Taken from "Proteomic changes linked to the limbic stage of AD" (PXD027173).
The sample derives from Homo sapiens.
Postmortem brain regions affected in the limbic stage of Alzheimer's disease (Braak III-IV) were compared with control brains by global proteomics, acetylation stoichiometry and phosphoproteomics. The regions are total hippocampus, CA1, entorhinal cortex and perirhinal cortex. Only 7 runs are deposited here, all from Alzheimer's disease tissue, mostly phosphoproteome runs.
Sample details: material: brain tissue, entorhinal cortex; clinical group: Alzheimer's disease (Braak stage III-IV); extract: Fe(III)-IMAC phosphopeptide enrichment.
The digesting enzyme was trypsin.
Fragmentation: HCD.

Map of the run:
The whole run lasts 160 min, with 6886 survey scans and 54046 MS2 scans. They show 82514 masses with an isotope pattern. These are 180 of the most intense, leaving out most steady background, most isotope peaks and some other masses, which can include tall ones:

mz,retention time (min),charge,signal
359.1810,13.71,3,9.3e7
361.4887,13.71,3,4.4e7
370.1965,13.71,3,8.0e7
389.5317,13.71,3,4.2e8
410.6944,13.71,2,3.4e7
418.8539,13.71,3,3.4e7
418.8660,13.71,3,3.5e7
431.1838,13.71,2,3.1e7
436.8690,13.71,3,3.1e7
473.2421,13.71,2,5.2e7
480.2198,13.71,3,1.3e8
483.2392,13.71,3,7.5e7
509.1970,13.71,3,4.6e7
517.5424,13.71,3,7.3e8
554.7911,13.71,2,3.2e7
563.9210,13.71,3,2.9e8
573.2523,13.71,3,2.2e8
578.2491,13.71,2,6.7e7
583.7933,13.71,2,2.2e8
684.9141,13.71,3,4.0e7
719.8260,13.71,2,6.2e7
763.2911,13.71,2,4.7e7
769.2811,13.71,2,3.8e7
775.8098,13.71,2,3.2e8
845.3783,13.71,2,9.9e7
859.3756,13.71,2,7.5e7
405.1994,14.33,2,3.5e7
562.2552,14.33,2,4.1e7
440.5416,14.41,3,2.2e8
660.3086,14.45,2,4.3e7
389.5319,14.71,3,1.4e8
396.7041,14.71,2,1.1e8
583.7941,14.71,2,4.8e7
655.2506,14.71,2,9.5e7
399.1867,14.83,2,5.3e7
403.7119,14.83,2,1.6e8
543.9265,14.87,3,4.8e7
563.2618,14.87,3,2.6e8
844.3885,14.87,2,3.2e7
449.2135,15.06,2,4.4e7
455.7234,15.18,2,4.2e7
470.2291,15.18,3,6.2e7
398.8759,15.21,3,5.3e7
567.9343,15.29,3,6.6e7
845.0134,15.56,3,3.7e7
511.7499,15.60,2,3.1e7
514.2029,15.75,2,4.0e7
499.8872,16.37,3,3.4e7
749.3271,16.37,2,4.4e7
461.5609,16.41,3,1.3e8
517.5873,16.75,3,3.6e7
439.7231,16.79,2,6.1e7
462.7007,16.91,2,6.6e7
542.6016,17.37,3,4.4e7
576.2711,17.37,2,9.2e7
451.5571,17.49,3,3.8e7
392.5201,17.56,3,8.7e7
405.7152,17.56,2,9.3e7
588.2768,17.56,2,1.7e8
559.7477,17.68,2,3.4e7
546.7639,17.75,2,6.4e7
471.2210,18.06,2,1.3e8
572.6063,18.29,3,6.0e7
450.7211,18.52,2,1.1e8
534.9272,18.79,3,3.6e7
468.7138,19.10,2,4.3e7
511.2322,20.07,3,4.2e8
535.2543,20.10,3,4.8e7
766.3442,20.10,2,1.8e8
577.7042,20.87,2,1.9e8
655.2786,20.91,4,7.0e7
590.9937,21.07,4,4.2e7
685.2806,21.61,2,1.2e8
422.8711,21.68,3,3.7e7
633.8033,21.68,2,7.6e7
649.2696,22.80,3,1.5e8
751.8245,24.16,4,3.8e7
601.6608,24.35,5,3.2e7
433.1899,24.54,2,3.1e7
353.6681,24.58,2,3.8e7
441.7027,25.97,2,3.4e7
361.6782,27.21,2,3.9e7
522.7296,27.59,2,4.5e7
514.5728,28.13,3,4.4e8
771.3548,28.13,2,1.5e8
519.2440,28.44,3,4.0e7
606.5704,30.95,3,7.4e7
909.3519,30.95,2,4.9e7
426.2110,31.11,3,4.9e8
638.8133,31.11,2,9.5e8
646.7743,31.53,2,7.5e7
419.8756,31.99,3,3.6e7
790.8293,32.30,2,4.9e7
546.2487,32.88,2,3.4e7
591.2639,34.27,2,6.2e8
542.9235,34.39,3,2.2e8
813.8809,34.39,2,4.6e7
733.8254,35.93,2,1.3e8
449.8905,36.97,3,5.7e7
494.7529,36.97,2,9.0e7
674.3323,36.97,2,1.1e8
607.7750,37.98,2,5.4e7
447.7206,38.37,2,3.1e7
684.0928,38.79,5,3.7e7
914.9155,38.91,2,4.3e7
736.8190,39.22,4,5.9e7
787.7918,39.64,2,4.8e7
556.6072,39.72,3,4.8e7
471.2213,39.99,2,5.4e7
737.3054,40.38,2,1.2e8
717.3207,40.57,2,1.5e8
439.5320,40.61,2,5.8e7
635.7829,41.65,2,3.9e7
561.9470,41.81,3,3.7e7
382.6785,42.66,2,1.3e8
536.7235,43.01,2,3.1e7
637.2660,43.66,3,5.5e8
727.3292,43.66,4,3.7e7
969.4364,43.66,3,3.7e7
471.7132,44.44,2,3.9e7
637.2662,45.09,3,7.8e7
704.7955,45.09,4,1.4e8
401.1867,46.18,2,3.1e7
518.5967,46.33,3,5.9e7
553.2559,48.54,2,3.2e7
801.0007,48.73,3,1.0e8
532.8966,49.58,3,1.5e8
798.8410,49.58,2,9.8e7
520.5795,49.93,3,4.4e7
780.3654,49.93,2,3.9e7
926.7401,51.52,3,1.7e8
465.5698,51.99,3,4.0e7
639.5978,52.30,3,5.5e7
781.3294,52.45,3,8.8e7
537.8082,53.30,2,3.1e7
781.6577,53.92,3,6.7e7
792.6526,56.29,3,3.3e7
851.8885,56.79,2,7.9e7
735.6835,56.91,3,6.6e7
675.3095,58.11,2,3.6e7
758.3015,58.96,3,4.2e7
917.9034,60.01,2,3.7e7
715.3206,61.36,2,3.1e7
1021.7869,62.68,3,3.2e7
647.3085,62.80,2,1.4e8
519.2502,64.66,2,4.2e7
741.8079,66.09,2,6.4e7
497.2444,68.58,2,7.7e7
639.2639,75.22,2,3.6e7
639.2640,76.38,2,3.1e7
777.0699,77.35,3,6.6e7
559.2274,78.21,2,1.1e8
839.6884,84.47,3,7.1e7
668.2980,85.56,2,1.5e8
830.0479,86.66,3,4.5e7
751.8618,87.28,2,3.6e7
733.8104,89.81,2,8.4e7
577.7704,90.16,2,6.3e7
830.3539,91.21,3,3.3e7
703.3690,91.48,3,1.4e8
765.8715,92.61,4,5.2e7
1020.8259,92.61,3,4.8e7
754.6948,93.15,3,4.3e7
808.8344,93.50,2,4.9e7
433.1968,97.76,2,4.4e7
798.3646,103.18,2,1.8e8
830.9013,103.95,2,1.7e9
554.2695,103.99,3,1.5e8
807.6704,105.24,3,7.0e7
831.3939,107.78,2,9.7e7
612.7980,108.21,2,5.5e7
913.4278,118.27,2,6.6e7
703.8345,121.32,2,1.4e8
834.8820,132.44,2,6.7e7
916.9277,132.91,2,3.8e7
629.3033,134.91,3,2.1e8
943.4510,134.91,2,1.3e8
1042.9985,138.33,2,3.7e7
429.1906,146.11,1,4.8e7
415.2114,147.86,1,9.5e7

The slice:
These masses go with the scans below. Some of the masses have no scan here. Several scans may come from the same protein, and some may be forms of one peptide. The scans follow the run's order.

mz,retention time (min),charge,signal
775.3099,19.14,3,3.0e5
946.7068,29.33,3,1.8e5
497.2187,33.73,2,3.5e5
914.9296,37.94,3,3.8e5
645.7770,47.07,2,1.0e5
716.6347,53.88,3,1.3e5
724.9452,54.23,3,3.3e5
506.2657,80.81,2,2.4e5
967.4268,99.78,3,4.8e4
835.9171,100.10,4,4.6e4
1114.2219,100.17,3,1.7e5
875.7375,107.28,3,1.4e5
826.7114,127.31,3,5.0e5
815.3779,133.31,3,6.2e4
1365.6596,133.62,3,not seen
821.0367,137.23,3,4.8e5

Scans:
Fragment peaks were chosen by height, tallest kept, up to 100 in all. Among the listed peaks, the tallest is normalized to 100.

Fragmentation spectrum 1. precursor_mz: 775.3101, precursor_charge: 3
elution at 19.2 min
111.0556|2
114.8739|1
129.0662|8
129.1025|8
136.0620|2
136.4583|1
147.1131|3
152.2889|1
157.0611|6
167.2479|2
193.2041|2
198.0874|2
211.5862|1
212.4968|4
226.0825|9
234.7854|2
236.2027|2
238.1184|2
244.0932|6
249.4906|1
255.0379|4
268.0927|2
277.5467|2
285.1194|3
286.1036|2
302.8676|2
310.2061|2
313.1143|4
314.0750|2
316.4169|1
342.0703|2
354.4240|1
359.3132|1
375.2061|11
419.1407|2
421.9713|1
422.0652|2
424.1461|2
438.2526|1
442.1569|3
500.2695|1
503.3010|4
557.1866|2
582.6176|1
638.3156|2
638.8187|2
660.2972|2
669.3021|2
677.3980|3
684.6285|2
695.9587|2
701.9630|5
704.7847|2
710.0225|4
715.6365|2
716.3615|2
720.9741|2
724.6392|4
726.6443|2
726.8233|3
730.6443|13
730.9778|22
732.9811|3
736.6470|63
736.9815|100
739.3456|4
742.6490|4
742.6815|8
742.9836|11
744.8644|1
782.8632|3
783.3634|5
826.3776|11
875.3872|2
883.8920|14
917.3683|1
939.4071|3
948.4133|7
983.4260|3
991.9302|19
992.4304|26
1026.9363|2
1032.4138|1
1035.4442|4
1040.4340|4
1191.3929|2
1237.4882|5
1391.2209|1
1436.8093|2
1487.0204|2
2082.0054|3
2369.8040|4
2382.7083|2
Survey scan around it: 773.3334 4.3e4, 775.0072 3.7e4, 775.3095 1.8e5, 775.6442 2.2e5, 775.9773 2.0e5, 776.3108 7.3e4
Ranked matches:
* S(ph)SSSEDSSSDEEEEQKKPMK - 50%
* SS(ph)SSEDSSSDEEEEQKKPMK - 50%
From: Nucleolar and coiled-body phosphoprotein 1 (NOLC1, Q14978)
Fragment assignments (top candidate):
mz,ion
992.4304,y17^2+ M+1
991.9302,y17^2+
883.8920,y15^2+
826.3776,y14^2+
742.9836,precursor-H3PO4^3+ M+1
375.2061,y3
129.1025,y1-H2O
948.4133,y16^2+
157.0611,b2-H3PO4
244.0932,b3-H3PO4
739.3456,y12^2+
742.6490,precursor-H3PO4^3+
503.3010,y4
255.0379,b2
1035.4442,y18^2+
939.4071,y16-H2O^2+
147.1131,y1
782.8632,y13^2+
638.8187,y10^2+ M+1
1026.9363,y18-NH3^2+
342.0703,b3
419.1407,internal SSED
638.3156,y10^2+
314.0750,a3
500.2695,y8-H2O^2+

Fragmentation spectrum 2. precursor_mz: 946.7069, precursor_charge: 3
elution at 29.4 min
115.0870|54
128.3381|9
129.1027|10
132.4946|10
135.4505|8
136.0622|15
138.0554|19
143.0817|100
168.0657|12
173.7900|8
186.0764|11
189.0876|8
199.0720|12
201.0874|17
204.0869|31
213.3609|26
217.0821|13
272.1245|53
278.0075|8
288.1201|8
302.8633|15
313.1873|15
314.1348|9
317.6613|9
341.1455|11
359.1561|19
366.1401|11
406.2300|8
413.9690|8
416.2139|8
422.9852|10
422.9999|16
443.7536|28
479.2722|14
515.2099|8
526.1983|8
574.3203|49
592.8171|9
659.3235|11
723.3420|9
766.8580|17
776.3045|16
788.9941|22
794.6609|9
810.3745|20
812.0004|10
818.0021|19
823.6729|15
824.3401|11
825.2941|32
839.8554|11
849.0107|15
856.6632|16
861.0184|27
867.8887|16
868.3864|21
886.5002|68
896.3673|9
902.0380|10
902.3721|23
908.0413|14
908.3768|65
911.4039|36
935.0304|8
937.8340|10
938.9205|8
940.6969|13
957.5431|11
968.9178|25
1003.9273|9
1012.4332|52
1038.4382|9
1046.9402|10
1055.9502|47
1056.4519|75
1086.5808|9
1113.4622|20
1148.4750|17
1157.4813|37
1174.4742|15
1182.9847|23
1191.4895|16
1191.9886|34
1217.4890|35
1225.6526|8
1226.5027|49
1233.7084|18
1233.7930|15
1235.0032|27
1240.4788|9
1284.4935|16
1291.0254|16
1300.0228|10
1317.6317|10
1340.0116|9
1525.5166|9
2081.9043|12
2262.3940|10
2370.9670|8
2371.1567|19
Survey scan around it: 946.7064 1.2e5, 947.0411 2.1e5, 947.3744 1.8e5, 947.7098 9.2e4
Ranked matches:
* AAESSS(ph)DSSDSDSSEDDEAPSKPAGTTK - 55%
* AAESS(ph)SDSSDSDSSEDDEAPSKPAGTTK - 45%
From: Nucleolar and coiled-body phosphoprotein 1 (NOLC1, Q14978)
Fragment assignments (top candidate):
mz,ion
143.0817,b2
1056.4519,y21^2+ M+1
886.5002,y9
115.0870,a2
272.1245,b3
1012.4332,y20^2+
574.3203,y6
1055.9502,y21^2+
911.4039,y18^2+
1191.9886,y24-H3PO4^2+ M+1
443.7536,y9^2+
1235.0032,y25-H3PO4^2+
968.9178,y19^2+
868.3864,y17^2+ M+1
1113.4622,y22^2+
810.3745,y16^2+
359.1561,b4
766.8580,y15^2+
1191.4895,y24-H3PO4^2+
867.8887,y17^2+
313.1873,internal PSK
479.2722,y10^2+
940.6969,precursor-H2O^3+
957.5431,y10
341.1455,b4-H2O
129.1027,y1-H2O
1046.9402,y21-H2O^2+
1086.5808,y11
723.3420,y14^2+
1003.9273,y20-NH3^2+
1340.0116,y26-NH3^2+
1240.4788,y24^2+
406.2300,y4
288.1201,internal AES
515.2099,b6-H3PO4

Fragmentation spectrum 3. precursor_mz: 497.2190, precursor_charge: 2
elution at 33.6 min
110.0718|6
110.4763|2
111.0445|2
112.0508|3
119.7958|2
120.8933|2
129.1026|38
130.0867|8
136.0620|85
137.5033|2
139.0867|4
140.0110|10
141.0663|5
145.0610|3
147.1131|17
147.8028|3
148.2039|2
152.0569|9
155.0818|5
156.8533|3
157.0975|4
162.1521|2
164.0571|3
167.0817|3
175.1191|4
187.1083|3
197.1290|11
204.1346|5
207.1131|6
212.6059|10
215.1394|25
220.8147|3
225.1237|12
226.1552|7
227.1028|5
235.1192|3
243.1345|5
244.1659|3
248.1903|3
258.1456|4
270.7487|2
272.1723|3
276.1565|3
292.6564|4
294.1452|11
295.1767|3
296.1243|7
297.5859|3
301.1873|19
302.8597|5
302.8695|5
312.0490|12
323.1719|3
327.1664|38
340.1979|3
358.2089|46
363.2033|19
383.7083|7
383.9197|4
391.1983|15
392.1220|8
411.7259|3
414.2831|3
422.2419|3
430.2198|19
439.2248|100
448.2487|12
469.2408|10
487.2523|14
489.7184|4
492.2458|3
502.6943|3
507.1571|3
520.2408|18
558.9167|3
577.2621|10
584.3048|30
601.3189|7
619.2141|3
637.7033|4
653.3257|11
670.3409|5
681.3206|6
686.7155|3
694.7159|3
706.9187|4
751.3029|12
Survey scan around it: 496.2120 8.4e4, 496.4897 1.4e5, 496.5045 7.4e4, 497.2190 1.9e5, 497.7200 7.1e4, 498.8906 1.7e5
Ranked matches:
* ELS(ph)PEGPGK - 99%
From: Protein scribble homolog (SCRIB, Q14160)
Fragment assignments:
mz,ion
358.2089,y4
327.1664,y7-H3PO4^2+
129.1026,y1-H2O
584.3048,y6
215.1394,a2
301.1873,y3
147.1131,y1
487.2523,y5
751.3029,y7
225.1237,b2-H2O
653.3257,y7-H3PO4
469.2408,y5-H2O
130.0867,y1-NH3
392.1220,b3-H2O
383.7083,y8-H3PO4^2+
204.1346,y2
243.1345,b2
292.6564,y6^2+
187.1083,y2-NH3
340.1979,y4-H2O

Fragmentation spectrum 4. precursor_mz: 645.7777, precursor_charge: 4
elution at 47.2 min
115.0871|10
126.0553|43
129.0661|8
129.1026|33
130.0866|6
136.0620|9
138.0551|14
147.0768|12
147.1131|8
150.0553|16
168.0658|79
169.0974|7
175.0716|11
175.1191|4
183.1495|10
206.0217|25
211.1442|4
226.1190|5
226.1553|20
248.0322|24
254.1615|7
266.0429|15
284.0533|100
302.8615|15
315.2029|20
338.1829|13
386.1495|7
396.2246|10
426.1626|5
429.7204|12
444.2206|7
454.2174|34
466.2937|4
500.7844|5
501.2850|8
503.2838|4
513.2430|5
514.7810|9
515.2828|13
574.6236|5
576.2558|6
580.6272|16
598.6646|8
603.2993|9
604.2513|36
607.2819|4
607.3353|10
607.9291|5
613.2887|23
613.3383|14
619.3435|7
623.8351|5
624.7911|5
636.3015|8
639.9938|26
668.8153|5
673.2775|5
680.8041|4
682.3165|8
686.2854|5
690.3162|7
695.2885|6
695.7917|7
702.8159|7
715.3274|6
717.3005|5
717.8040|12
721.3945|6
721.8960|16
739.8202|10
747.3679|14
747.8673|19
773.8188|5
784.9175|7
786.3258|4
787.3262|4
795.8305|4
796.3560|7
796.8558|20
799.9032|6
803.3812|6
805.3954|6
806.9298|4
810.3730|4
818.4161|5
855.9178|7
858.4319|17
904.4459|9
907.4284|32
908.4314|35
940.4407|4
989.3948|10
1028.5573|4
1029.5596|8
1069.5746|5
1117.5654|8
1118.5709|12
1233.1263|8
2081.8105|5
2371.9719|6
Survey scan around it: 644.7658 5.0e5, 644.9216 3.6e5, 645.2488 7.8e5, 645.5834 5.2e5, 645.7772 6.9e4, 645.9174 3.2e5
Ranked matches:
* RSEAC(cam)PC(cam)QPDSGS(ph)PLPAEEEKR - 80%
* RSEAC(cam)PC(cam)QPDS(ph)GSPLPAEEEKR - 5%
From: Protein scribble homolog (SCRIB, Q14160)
Fragment assignments (top candidate):
mz,ion
604.2513,b5
747.8673,y14-H3PO4^2+ M+1
858.4319,y7
747.3679,y14-H3PO4^2+
429.7204,y7^2+
989.3948,b8
796.3560,y14^2+
690.3162,y12^2+
444.2206,b4
576.2558,a5
175.1191,y1

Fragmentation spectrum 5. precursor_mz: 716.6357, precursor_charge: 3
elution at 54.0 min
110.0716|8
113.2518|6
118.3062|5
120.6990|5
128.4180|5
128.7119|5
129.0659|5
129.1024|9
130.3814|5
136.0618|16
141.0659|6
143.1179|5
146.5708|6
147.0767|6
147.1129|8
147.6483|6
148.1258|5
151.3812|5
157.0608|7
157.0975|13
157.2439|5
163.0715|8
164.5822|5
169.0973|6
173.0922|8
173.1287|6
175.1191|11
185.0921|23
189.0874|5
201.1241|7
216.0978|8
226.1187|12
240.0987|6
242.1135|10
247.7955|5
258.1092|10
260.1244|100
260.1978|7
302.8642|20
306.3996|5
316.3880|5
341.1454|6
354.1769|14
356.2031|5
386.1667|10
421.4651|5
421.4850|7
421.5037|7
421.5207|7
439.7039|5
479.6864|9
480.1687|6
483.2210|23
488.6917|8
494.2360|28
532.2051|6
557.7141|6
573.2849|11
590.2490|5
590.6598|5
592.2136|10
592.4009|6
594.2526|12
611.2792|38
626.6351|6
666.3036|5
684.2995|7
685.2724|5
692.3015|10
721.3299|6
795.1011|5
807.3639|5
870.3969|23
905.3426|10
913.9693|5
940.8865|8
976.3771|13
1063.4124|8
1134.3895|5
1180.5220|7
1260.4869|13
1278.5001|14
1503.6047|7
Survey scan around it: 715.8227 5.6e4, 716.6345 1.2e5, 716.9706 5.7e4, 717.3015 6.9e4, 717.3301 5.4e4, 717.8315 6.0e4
Ranked matches:
* S(ph)SHSLPSEASSQPQQEQPSG - 35%
* SS(ph)HSLPSEASSQPQQEQPSG - 30%
* SSHS(ph)LPSEASSQPQQEQPSG - 25%
From: a variant or close relative of Synaptojanin-1 (SYNJ1, O43426)
Fragment assignments (top candidate):
mz,ion
260.1244,y3
611.2792,internal PQQEQ
494.2360,b5-H3PO4
870.3969,y8
483.2210,b10-H3PO4^2+
1278.5001,b12
354.1769,internal QPQ
1260.4869,b12-H2O
976.3771,b9
592.2136,b5
386.1667,internal QQE
242.1135,y3-H2O
905.3426,b8
479.6864,b9-H2O^2+
488.6917,b9^2+
163.0715,y2
1063.4124,b10
110.0716,imm. H
157.0608,b2-H3PO4
1503.6047,b14
1180.5220,b12-H3PO4
532.2051,b10^2+
807.3639,b8-H3PO4
439.7039,b9-H3PO4^2+

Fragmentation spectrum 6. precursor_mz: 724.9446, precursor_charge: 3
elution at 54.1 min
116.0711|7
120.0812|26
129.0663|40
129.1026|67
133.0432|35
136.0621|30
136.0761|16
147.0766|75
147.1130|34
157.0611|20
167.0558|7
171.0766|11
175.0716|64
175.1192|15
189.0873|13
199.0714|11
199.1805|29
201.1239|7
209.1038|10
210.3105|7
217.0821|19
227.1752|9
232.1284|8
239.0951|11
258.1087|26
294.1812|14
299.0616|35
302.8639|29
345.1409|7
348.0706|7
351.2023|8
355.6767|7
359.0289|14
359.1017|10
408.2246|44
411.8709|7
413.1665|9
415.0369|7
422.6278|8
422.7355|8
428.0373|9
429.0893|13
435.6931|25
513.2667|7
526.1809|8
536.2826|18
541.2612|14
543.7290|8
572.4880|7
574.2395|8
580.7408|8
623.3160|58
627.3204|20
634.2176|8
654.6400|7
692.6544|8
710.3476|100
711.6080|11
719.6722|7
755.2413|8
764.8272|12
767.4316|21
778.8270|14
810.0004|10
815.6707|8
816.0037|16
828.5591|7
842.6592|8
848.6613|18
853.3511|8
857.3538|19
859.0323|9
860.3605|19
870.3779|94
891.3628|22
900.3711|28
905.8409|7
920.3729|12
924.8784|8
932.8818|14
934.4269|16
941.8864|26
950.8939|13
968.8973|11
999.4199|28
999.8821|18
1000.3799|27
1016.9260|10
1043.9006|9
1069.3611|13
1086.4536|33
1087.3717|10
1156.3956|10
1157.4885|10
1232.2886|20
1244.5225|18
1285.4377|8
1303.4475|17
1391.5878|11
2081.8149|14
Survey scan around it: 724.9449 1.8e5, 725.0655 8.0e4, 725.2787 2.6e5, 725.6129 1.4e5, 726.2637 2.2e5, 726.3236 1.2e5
Ranked matches:
* SSTSS(ph)DHFSASEC(cam)SSQGGFK - 90%
* SSTS(ph)SDHFSASEC(cam)SSQGGFK - 5%
From: Protocadherin-9 (PCDH9, Q9HC56)
Fragment assignments (top candidate):
mz,ion
710.3476,y7
870.3779,y8
147.0766,a2
129.1026,y1-H2O
175.0716,b2
623.3160,y6
408.2246,y4
133.0432,imm. C(cam)
147.1130,y1
1086.4536,y10
900.3711,y17-H3PO4^2+
999.4199,y9
1000.3799,y18^2+ M+1
120.0812,imm. F
258.1087,b3-H2O
435.6931,y8^2+
157.0611,b2-H2O
217.0821,internal SE
999.8821,y18^2+
536.2826,y5
1244.5225,y12
1303.4475,b12
294.1812,y2
950.8939,y18-H3PO4^2+
189.0873,internal ST
1069.3611,b10-H2O
764.8272,y14^2+
171.0766,internal ST-H2O
1391.5878,y13
199.0714,internal SE-H2O
1157.4885,y11
1087.3717,b10
1156.3956,b11-H2O
543.7290,y10^2+
853.3511,y8-NH3
1285.4377,b12-H2O
351.2023,y3
345.1409,b4-H2O
905.8409,y16^2+
355.6767,y7^2+

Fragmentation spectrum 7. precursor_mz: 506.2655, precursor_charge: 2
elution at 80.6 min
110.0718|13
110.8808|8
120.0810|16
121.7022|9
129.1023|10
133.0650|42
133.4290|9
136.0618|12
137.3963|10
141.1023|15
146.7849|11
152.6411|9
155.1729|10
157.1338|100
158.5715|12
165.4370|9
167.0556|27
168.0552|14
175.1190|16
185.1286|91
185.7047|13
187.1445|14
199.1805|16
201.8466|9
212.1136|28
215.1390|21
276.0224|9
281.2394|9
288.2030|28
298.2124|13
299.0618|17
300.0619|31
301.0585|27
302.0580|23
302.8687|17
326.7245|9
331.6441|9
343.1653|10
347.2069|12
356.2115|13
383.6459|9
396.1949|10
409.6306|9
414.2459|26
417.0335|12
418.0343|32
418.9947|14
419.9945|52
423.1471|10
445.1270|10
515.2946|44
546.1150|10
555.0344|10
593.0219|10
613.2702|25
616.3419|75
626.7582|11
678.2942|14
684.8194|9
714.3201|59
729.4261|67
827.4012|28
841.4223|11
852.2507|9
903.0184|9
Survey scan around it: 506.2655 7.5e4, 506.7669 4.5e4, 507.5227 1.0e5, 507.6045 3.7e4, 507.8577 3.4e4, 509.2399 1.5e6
Ranked matches:
* ALLTTGS(ph)LR - 95%
From: Synaptojanin-1 (SYNJ1, O43426)
Fragment assignments:
mz,ion
157.1338,a2
185.1286,b2
616.3419,y6-H3PO4
729.4261,y7-H3PO4
714.3201,y6
515.2946,y5-H3PO4
288.2030,y2
827.4012,y7
414.2459,y4-H3PO4
613.2702,y5
215.1390,internal LT
175.1190,y1
187.1445,internal LT-CO
298.2124,b3

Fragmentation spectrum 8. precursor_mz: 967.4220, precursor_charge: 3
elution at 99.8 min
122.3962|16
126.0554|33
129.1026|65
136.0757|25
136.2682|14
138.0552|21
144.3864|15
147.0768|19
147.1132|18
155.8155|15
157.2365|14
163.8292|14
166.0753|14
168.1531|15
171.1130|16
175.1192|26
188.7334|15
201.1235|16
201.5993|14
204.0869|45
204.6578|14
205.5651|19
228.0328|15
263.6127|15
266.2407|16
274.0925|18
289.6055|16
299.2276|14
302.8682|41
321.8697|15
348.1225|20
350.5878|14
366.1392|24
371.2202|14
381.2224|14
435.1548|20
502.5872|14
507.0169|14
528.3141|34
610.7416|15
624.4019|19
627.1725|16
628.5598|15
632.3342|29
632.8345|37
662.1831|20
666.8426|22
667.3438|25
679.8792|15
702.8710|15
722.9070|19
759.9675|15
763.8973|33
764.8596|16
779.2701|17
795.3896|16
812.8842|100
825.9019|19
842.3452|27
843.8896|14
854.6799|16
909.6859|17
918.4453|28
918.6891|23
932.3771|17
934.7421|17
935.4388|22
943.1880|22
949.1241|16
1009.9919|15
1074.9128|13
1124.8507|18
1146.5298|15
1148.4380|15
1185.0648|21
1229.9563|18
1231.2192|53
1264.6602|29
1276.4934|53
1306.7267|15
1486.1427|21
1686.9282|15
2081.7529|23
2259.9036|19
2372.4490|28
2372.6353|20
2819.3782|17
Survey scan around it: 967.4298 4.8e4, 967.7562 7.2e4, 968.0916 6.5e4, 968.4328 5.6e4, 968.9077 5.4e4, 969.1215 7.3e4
Ranked matches:
* M(ox)AESPC(cam)SPSGQQPPS(ph)PPSPDELPANVK - 80%
* M(ox)AESPC(cam)SPSGQQPPSPPS(ph)PDELPANVK - 10%
From: Protein scribble homolog (SCRIB, Q14160)
Fragment assignments (top candidate):
mz,ion
812.8842,y15^2+
129.1026,y1-H2O
1276.4934,b12
632.8345,y12^2+ M+1
528.3141,y5
763.8973,y15-H3PO4^2+
632.3342,y12^2+
667.3438,y13-H3PO4^2+ M+1
666.8426,y13-H3PO4^2+
348.1225,b3
435.1548,b4
147.1132,y1
779.2701,b7
1148.4380,b11

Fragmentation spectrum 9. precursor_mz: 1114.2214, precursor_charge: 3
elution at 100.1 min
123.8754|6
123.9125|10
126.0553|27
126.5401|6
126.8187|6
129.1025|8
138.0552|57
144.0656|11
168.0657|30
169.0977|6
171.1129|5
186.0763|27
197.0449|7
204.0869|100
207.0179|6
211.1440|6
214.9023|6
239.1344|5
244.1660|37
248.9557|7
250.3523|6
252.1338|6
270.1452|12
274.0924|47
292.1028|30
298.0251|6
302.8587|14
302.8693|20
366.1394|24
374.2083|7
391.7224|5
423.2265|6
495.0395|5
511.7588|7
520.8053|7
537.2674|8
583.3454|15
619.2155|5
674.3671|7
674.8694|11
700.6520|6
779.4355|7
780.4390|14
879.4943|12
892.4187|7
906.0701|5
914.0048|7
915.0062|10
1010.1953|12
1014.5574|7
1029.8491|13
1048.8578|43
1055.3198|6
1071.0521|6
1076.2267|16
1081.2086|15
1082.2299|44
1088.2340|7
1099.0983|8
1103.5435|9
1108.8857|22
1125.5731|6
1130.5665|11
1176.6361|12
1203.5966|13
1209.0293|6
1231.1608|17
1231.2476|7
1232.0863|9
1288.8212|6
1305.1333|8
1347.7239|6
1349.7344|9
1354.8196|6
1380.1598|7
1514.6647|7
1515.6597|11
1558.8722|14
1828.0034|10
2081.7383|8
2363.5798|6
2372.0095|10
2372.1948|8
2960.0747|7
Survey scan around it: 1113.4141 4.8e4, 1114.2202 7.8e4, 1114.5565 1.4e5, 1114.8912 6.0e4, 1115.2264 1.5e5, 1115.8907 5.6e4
Ranked matches:
* TPGPPSAQSS(ph)PIDAQPATPLPQKDPAQPLEPK - 50%
* TPGPPSAQS(ph)SPIDAQPATPLPQKDPAQPLEPK - 20%
* T(ph)PGPPSAQSSPIDAQPATPLPQKDPAQPLEPK - 15%
From: Synaptojanin-1 (SYNJ1, O43426)
Fragment assignments (top candidate):
mz,ion
244.1660,y2
583.3454,y5
879.4943,y8
674.8694,y12^2+ M+1
1515.6597,b15 M+1
537.2674,b6
129.1025,y1-H2O
674.3671,y12^2+
892.4187,b10-H3PO4
779.4355,y14^2+
914.0048,y17^2+
1514.6647,b15
1347.7239,y12
391.7224,y7^2+
171.1129,a2

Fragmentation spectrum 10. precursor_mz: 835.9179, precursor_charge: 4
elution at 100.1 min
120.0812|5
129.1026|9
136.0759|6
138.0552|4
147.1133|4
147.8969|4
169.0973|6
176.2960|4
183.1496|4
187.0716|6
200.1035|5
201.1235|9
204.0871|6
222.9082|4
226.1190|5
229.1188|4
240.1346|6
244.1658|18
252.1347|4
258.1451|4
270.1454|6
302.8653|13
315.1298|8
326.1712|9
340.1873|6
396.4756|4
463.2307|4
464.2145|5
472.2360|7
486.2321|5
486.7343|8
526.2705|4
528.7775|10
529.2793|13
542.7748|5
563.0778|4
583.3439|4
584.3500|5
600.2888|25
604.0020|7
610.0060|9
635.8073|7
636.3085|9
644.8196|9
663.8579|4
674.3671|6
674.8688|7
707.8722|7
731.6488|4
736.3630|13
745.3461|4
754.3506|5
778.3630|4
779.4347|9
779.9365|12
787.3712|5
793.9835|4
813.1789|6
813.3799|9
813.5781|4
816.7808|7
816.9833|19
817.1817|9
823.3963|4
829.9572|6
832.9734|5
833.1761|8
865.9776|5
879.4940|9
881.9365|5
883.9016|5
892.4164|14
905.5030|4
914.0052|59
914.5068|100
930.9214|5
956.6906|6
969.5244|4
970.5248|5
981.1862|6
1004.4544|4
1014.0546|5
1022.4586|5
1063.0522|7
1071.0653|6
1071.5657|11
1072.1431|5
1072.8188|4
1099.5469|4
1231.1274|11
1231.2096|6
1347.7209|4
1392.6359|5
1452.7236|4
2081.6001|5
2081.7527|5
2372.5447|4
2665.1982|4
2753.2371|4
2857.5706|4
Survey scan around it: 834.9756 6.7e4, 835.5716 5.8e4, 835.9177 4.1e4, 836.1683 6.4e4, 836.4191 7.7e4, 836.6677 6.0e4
Ranked matches:
* TPGPPSAQSS(ph)PIDAQPATPLPQKDPAQPLEPK - 85%
From: Synaptojanin-1 (SYNJ1, O43426)
Fragment assignments:
mz,ion
914.5068,y17^2+ M+1
914.0052,y17^2+
244.1658,y2
892.4164,b10-H3PO4
736.3630,b8
779.9365,y14^2+ M+1
1071.5657,y20^2+ M+1
1231.1274,b25-H3PO4^2+
129.1026,y1-H2O
879.4940,y8
326.1712,internal PID
779.4347,y14^2+
315.1298,internal DAQ
674.8688,y12^2+ M+1
270.1454,internal PAT
674.3671,y12^2+
1071.0653,y20^2+
829.9572,y15^2+
340.1873,internal PLE
147.1133,y1
969.5244,y18-NH3^2+
583.3439,y5
823.3963,b9
1347.7209,y12
252.1347,internal PGP

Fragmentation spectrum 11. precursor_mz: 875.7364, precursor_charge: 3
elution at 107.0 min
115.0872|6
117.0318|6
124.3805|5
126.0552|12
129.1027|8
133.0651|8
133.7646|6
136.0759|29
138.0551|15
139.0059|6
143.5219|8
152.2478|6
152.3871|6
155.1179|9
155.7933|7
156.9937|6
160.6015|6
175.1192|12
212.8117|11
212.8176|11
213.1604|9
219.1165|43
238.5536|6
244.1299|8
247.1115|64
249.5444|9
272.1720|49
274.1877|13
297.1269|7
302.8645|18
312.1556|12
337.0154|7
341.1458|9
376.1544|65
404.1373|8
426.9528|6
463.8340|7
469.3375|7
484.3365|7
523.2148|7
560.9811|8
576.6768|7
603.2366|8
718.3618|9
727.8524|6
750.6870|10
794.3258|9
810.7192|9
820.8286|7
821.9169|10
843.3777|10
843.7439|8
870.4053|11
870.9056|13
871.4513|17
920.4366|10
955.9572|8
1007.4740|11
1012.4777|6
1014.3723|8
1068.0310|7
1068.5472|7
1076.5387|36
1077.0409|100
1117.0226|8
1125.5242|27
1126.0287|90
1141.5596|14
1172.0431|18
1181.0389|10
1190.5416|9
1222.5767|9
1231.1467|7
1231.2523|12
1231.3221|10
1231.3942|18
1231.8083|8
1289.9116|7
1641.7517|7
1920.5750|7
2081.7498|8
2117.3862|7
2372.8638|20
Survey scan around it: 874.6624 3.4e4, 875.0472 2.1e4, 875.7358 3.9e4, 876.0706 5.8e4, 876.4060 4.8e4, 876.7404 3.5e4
Ranked matches:
* M(ox)VEPENAVTITPLRPEDDYS(ph)PR - 80%
* M(ox)VEPENAVTIT(ph)PLRPEDDYSPR - 10%
From: Protein scribble homolog (SCRIB, Q14160)
Fragment assignments (top candidate):
mz,ion
376.1544,b3
247.1115,b2
272.1720,y2
219.1165,a2
1076.5387,y19-H3PO4^2+
136.0759,imm. Y
1125.5242,y19^2+
870.9056,y14^2+ M+1
175.1192,y1
312.1556,b3-CH4SO
870.4053,y14^2+
1181.0389,y20-H2O^2+
750.6870,y19^3+
341.1458,internal PEN
1117.0226,y19-NH3^2+
1012.4777,b18^2+

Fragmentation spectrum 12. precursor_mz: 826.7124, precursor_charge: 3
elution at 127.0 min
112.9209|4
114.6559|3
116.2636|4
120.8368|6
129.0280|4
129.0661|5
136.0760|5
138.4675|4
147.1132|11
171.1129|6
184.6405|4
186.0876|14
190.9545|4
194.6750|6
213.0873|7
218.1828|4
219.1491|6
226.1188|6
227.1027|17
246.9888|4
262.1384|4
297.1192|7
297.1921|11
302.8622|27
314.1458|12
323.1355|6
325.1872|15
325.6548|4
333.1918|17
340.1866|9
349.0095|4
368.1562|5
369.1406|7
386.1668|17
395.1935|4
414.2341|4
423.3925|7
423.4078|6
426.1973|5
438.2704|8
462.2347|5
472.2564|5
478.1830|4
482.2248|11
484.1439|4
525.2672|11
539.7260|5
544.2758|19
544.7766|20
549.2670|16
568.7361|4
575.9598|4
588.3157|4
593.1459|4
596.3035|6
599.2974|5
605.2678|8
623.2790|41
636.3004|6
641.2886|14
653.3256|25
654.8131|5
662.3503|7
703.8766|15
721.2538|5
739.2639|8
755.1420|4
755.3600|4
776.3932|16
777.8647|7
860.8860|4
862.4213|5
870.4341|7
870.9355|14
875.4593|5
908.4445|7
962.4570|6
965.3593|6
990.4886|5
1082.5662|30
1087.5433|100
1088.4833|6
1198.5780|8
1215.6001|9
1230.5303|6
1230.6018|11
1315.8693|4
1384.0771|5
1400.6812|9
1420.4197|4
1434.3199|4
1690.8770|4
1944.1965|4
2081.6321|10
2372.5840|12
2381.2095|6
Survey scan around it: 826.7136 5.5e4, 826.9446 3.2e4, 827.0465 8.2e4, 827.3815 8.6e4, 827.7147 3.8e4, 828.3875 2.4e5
Ranked matches:
* QSST(ph)PSAPELGQQPDVNISEWK - 40%
* QS(ph)STPSAPELGQQPDVNISEWK - 30%
* QSS(ph)TPSAPELGQQPDVNISEWK - 25%
From: Phosphorylase b kinase regulatory subunit beta (PHKB, Q93100)
Fragment assignments (top candidate):
mz,ion
1087.5433,y9
653.3256,internal PELGQQ
544.7766,y9^2+ M+1
544.2758,y9^2+
333.1918,y2
386.1668,b4-H3PO4
776.3932,y6
549.2670,y4
641.2886,b7-H3PO4
314.1458,internal GQQ
525.2672,internal PELGQ
482.2248,internal PSAPE
147.1132,y1
1400.6812,y12
340.1866,internal PEL
1215.6001,y10
1198.5780,y10-NH3
739.2639,b7
662.3503,y5
870.4341,y15^2+
965.3593,b9
426.1973,internal PDVN
875.4593,y7
990.4886,y8
462.2347,y3
599.2974,y10-H2O^2+
721.2538,b7-H2O
414.2341,internal VNIS
484.1439,b4

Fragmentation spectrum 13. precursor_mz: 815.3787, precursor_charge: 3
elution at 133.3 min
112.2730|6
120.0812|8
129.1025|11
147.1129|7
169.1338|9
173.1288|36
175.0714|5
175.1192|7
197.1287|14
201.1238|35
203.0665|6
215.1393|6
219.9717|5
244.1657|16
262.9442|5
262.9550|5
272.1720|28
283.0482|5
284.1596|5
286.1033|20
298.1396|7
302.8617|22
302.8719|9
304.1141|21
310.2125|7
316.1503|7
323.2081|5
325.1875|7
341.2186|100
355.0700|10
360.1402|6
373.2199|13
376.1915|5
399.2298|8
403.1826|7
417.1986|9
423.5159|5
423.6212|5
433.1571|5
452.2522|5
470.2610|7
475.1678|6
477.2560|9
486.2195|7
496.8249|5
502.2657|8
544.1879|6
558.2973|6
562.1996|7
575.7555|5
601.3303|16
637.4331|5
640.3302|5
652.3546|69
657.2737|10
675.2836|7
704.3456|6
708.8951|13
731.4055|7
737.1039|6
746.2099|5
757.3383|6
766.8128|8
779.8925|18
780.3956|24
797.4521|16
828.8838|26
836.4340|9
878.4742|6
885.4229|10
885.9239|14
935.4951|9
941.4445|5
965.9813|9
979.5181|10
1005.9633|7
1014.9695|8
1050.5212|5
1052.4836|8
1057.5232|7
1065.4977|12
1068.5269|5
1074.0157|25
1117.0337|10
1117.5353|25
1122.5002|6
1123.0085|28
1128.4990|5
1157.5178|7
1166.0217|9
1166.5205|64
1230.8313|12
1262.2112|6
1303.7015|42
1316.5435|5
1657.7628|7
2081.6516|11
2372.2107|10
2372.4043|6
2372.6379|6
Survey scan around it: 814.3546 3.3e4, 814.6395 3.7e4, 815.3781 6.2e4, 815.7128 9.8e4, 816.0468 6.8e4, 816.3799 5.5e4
Ranked matches:
* ISDTEELPEFKS(ph)FEELEPPK - 99%
From: Phosphorylase b kinase regulatory subunit beta (PHKB, Q93100)
Fragment assignments:
mz,ion
341.2186,y3
173.1288,a2
201.1238,b2
828.8838,y13^2+
1117.5353,y19-H3PO4^2+ M+1
780.3956,y13-H3PO4^2+ M+1
304.1141,internal SDT
286.1033,internal SDT-H2O
779.8925,y13-H3PO4^2+
244.1657,y2
129.1025,y1-H2O
1117.0337,y19-H3PO4^2+
885.4229,b8
657.2737,b6-H2O
836.4340,y14-H3PO4^2+
417.1986,b4
1166.0217,y19^2+
120.0812,imm. F
502.2657,internal PEFK
675.2836,b6
316.1503,b3
1057.5232,y9-H3PO4
147.1129,y1
470.2610,y4
298.1396,b3-H2O
1122.5002,y18^2+
475.1678,internal DTEE
360.1402,internal TEE
433.1571,internal SDTE
323.2081,y3-H2O
452.2522,y4-H2O

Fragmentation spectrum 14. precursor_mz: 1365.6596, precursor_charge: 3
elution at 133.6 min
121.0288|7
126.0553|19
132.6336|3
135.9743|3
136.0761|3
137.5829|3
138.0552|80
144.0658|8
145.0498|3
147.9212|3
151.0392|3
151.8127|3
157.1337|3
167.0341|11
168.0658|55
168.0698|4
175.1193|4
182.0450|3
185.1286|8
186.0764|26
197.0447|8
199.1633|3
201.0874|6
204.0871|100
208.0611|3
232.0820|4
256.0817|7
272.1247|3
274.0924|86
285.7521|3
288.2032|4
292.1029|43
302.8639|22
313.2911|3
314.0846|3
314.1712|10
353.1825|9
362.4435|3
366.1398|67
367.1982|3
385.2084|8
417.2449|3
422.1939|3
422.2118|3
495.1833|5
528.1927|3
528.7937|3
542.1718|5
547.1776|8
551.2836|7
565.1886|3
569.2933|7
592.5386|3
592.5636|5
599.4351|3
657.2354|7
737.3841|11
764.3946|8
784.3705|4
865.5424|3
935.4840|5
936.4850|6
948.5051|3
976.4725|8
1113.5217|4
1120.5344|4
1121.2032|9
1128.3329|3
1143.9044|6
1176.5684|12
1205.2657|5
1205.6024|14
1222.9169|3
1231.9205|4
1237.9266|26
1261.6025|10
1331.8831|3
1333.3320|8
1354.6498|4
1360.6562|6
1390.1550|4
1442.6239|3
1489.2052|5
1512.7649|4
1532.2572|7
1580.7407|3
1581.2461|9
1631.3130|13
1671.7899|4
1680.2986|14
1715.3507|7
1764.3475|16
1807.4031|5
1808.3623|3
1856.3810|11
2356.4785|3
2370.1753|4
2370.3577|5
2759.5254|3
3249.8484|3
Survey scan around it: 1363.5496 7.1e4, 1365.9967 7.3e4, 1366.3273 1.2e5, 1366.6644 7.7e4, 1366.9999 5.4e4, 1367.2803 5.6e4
Ranked matches:
* LAEAPSPAPTPSPTPVEDLGPQTSTSPGRLS(ph)PDFAEELR - 60%
* LAEAPSPAPTPSPTPVEDLGPQTSTS(ph)PGRLSPDFAEELR - 10%
* LAEAPSPAPTPSPT(ph)PVEDLGPQTSTSPGRLSPDFAEELR - 5%
From: a variant or close relative of Protein scribble homolog (SCRIB, Q14160), if the peptide is right
Fragment assignments (top candidate):
mz,ion
737.3841,b8
314.1712,b3
1581.2461,y29^2+ M+1
385.2084,b4
976.4725,y8
185.1286,b2
764.3946,y6
551.2836,b6-H2O
569.2933,b6
935.4840,b10
175.1193,y1
288.2032,y2
157.1337,a2
417.2449,y3
1580.7407,y29^2+
367.1982,b4-H2O

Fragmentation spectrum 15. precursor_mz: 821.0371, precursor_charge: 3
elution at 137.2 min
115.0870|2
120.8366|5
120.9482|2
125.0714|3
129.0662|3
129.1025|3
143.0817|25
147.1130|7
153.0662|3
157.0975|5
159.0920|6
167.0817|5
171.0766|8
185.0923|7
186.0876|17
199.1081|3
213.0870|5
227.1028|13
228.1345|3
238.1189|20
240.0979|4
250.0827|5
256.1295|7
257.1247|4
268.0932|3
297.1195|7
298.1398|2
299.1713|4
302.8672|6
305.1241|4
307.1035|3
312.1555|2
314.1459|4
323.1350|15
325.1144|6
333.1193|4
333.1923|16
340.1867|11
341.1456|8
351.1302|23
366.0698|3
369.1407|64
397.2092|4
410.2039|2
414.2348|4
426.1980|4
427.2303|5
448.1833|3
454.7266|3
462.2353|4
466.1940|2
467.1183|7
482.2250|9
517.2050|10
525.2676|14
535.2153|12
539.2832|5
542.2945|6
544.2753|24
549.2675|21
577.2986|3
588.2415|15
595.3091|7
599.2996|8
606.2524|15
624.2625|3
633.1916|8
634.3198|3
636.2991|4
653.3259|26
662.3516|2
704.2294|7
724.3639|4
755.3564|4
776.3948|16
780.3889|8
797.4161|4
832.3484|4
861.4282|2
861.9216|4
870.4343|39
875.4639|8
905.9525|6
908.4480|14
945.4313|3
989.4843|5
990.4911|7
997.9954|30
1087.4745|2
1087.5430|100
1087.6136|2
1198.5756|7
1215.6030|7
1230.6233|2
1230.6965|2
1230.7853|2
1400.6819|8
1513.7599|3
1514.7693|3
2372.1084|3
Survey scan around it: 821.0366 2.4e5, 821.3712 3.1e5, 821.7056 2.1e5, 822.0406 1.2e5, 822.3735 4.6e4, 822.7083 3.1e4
Ranked matches:
* (pyro)-QS(ph)STPSAPELGQQPDVNISEWK - 55%
* (pyro)-QSS(ph)TPSAPELGQQPDVNISEWK - 35%
* (pyro)-QSST(ph)PSAPELGQQPDVNISEWK - 5%
From: Phosphorylase b kinase regulatory subunit beta (PHKB, Q93100)
Fragment assignments (top candidate):
mz,ion
1087.5430,y9
369.1407,b4-H3PO4
870.4343,y15^2+
997.9954,y18^2+
653.3259,internal PELGQQ
544.2753,y9^2+
549.2675,y4
238.1189,internal PSA-H2O
186.0876,internal GQ
333.1923,y2
776.3948,y6
525.2676,internal PELGQ
227.1028,internal PE
340.1867,internal PEL
482.2250,internal PSAPE
599.2996,y10-H2O^2+
1400.6819,y12
875.4639,y7
633.1916,b6-H2O
341.1456,internal QPD
990.4911,y8
1198.5756,y10-NH3
147.1130,y1
256.1295,internal PSA
595.3091,internal PSAPEL
1215.6030,y10
467.1183,b4
185.0923,internal PS
704.2294,b7-H2O
905.9525,y16^2+
159.0920,imm. W
427.2303,internal LGQQ
167.0817,internal PS-H2O
213.0870,internal PD
989.4843,y18-NH3^2+
157.0975,internal PS-CO
539.2832,internal PDVNI
314.1459,internal GQQ
299.1713,internal LGQ
426.1980,internal PDVN
861.9216,y15-NH3^2+
257.1247,internal QQ
462.2353,y3
414.2348,internal VNIS
397.2092,internal PELG
1514.7693,y13 M+1
268.0932,b3-H3PO4
199.1081,internal TP
1513.7599,y13
624.2625,b7-H3PO4
129.1025,y1-H2O
228.1345,internal NI
366.0698,b3
861.4282,y15-H2O^2+
662.3516,y5
298.1398,internal APE
466.1940,b5-H3PO4
312.1555,internal PDV

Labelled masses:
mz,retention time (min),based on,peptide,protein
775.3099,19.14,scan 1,S(ph)SSSEDSSSDEEEEQKKPMK (site uncertain),NOLC1
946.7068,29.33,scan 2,AAESSS(ph)DSSDSDSSEDDEAPSKPAGTTK (site uncertain),NOLC1
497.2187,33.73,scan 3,ELS(ph)PEGPGK,SCRIB
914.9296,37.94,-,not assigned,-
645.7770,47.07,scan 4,RSEAC(cam)PC(cam)QPDSGS(ph)PLPAEEEKR (site uncertain),SCRIB
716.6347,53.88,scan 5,S(ph)SHSLPSEASSQPQQEQPSG (site uncertain),a variant or close relative of SYNJ1
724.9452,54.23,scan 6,SSTSS(ph)DHFSASEC(cam)SSQGGFK (site uncertain),PCDH9
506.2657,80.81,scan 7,ALLTTGS(ph)LR,SYNJ1
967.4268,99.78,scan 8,M(ox)AESPC(cam)SPSGQQPPS(ph)PPSPDELPANVK (site uncertain),SCRIB
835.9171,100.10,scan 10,TPGPPSAQSS(ph)PIDAQPATPLPQKDPAQPLEPK,SYNJ1
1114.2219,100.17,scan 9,TPGPPSAQSS(ph)PIDAQPATPLPQKDPAQPLEPK (site uncertain),SYNJ1
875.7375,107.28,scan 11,M(ox)VEPENAVTITPLRPEDDYS(ph)PR (site uncertain),SCRIB
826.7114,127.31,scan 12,QSST(ph)PSAPELGQQPDVNISEWK (site uncertain),PHKB
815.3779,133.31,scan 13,ISDTEELPEFKS(ph)FEELEPPK,PHKB
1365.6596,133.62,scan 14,LAEAPSPAPTPSPTPVEDLGPQTSTSPGRLS(ph)PDFAEELR (uncertain),"a variant or close relative of SCRIB, if the peptide is right"
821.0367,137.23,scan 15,(pyro)-QS(ph)STPSAPELGQQPDVNISEWK (site uncertain),PHKB

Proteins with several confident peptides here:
- Scans 1 and 2: 2 peptides of Nucleolar and coiled-body phosphoprotein 1 (NOLC1, Q14978). These scans cover residues 264-283 and 358-385 of its 699 residues.
- Scans 3, 4, 8 and 11: 4 peptides of Protein scribble homolog (SCRIB, Q14160). These scans cover residues 492-513, 816-837, 1230-1238 and 1292-1318 of its 1655 residues. Scan 14 may belong here too.
- Scans 5, 7, 9 and 10: 3 peptides of Synaptojanin-1 (SYNJ1, O43426) or of its close relatives.
- Scans 12, 13 and 15: 2 peptides of Phosphorylase b kinase regulatory subunit beta (PHKB, Q93100). These scans cover residues 673-692 and 699-720 of its 1093 residues.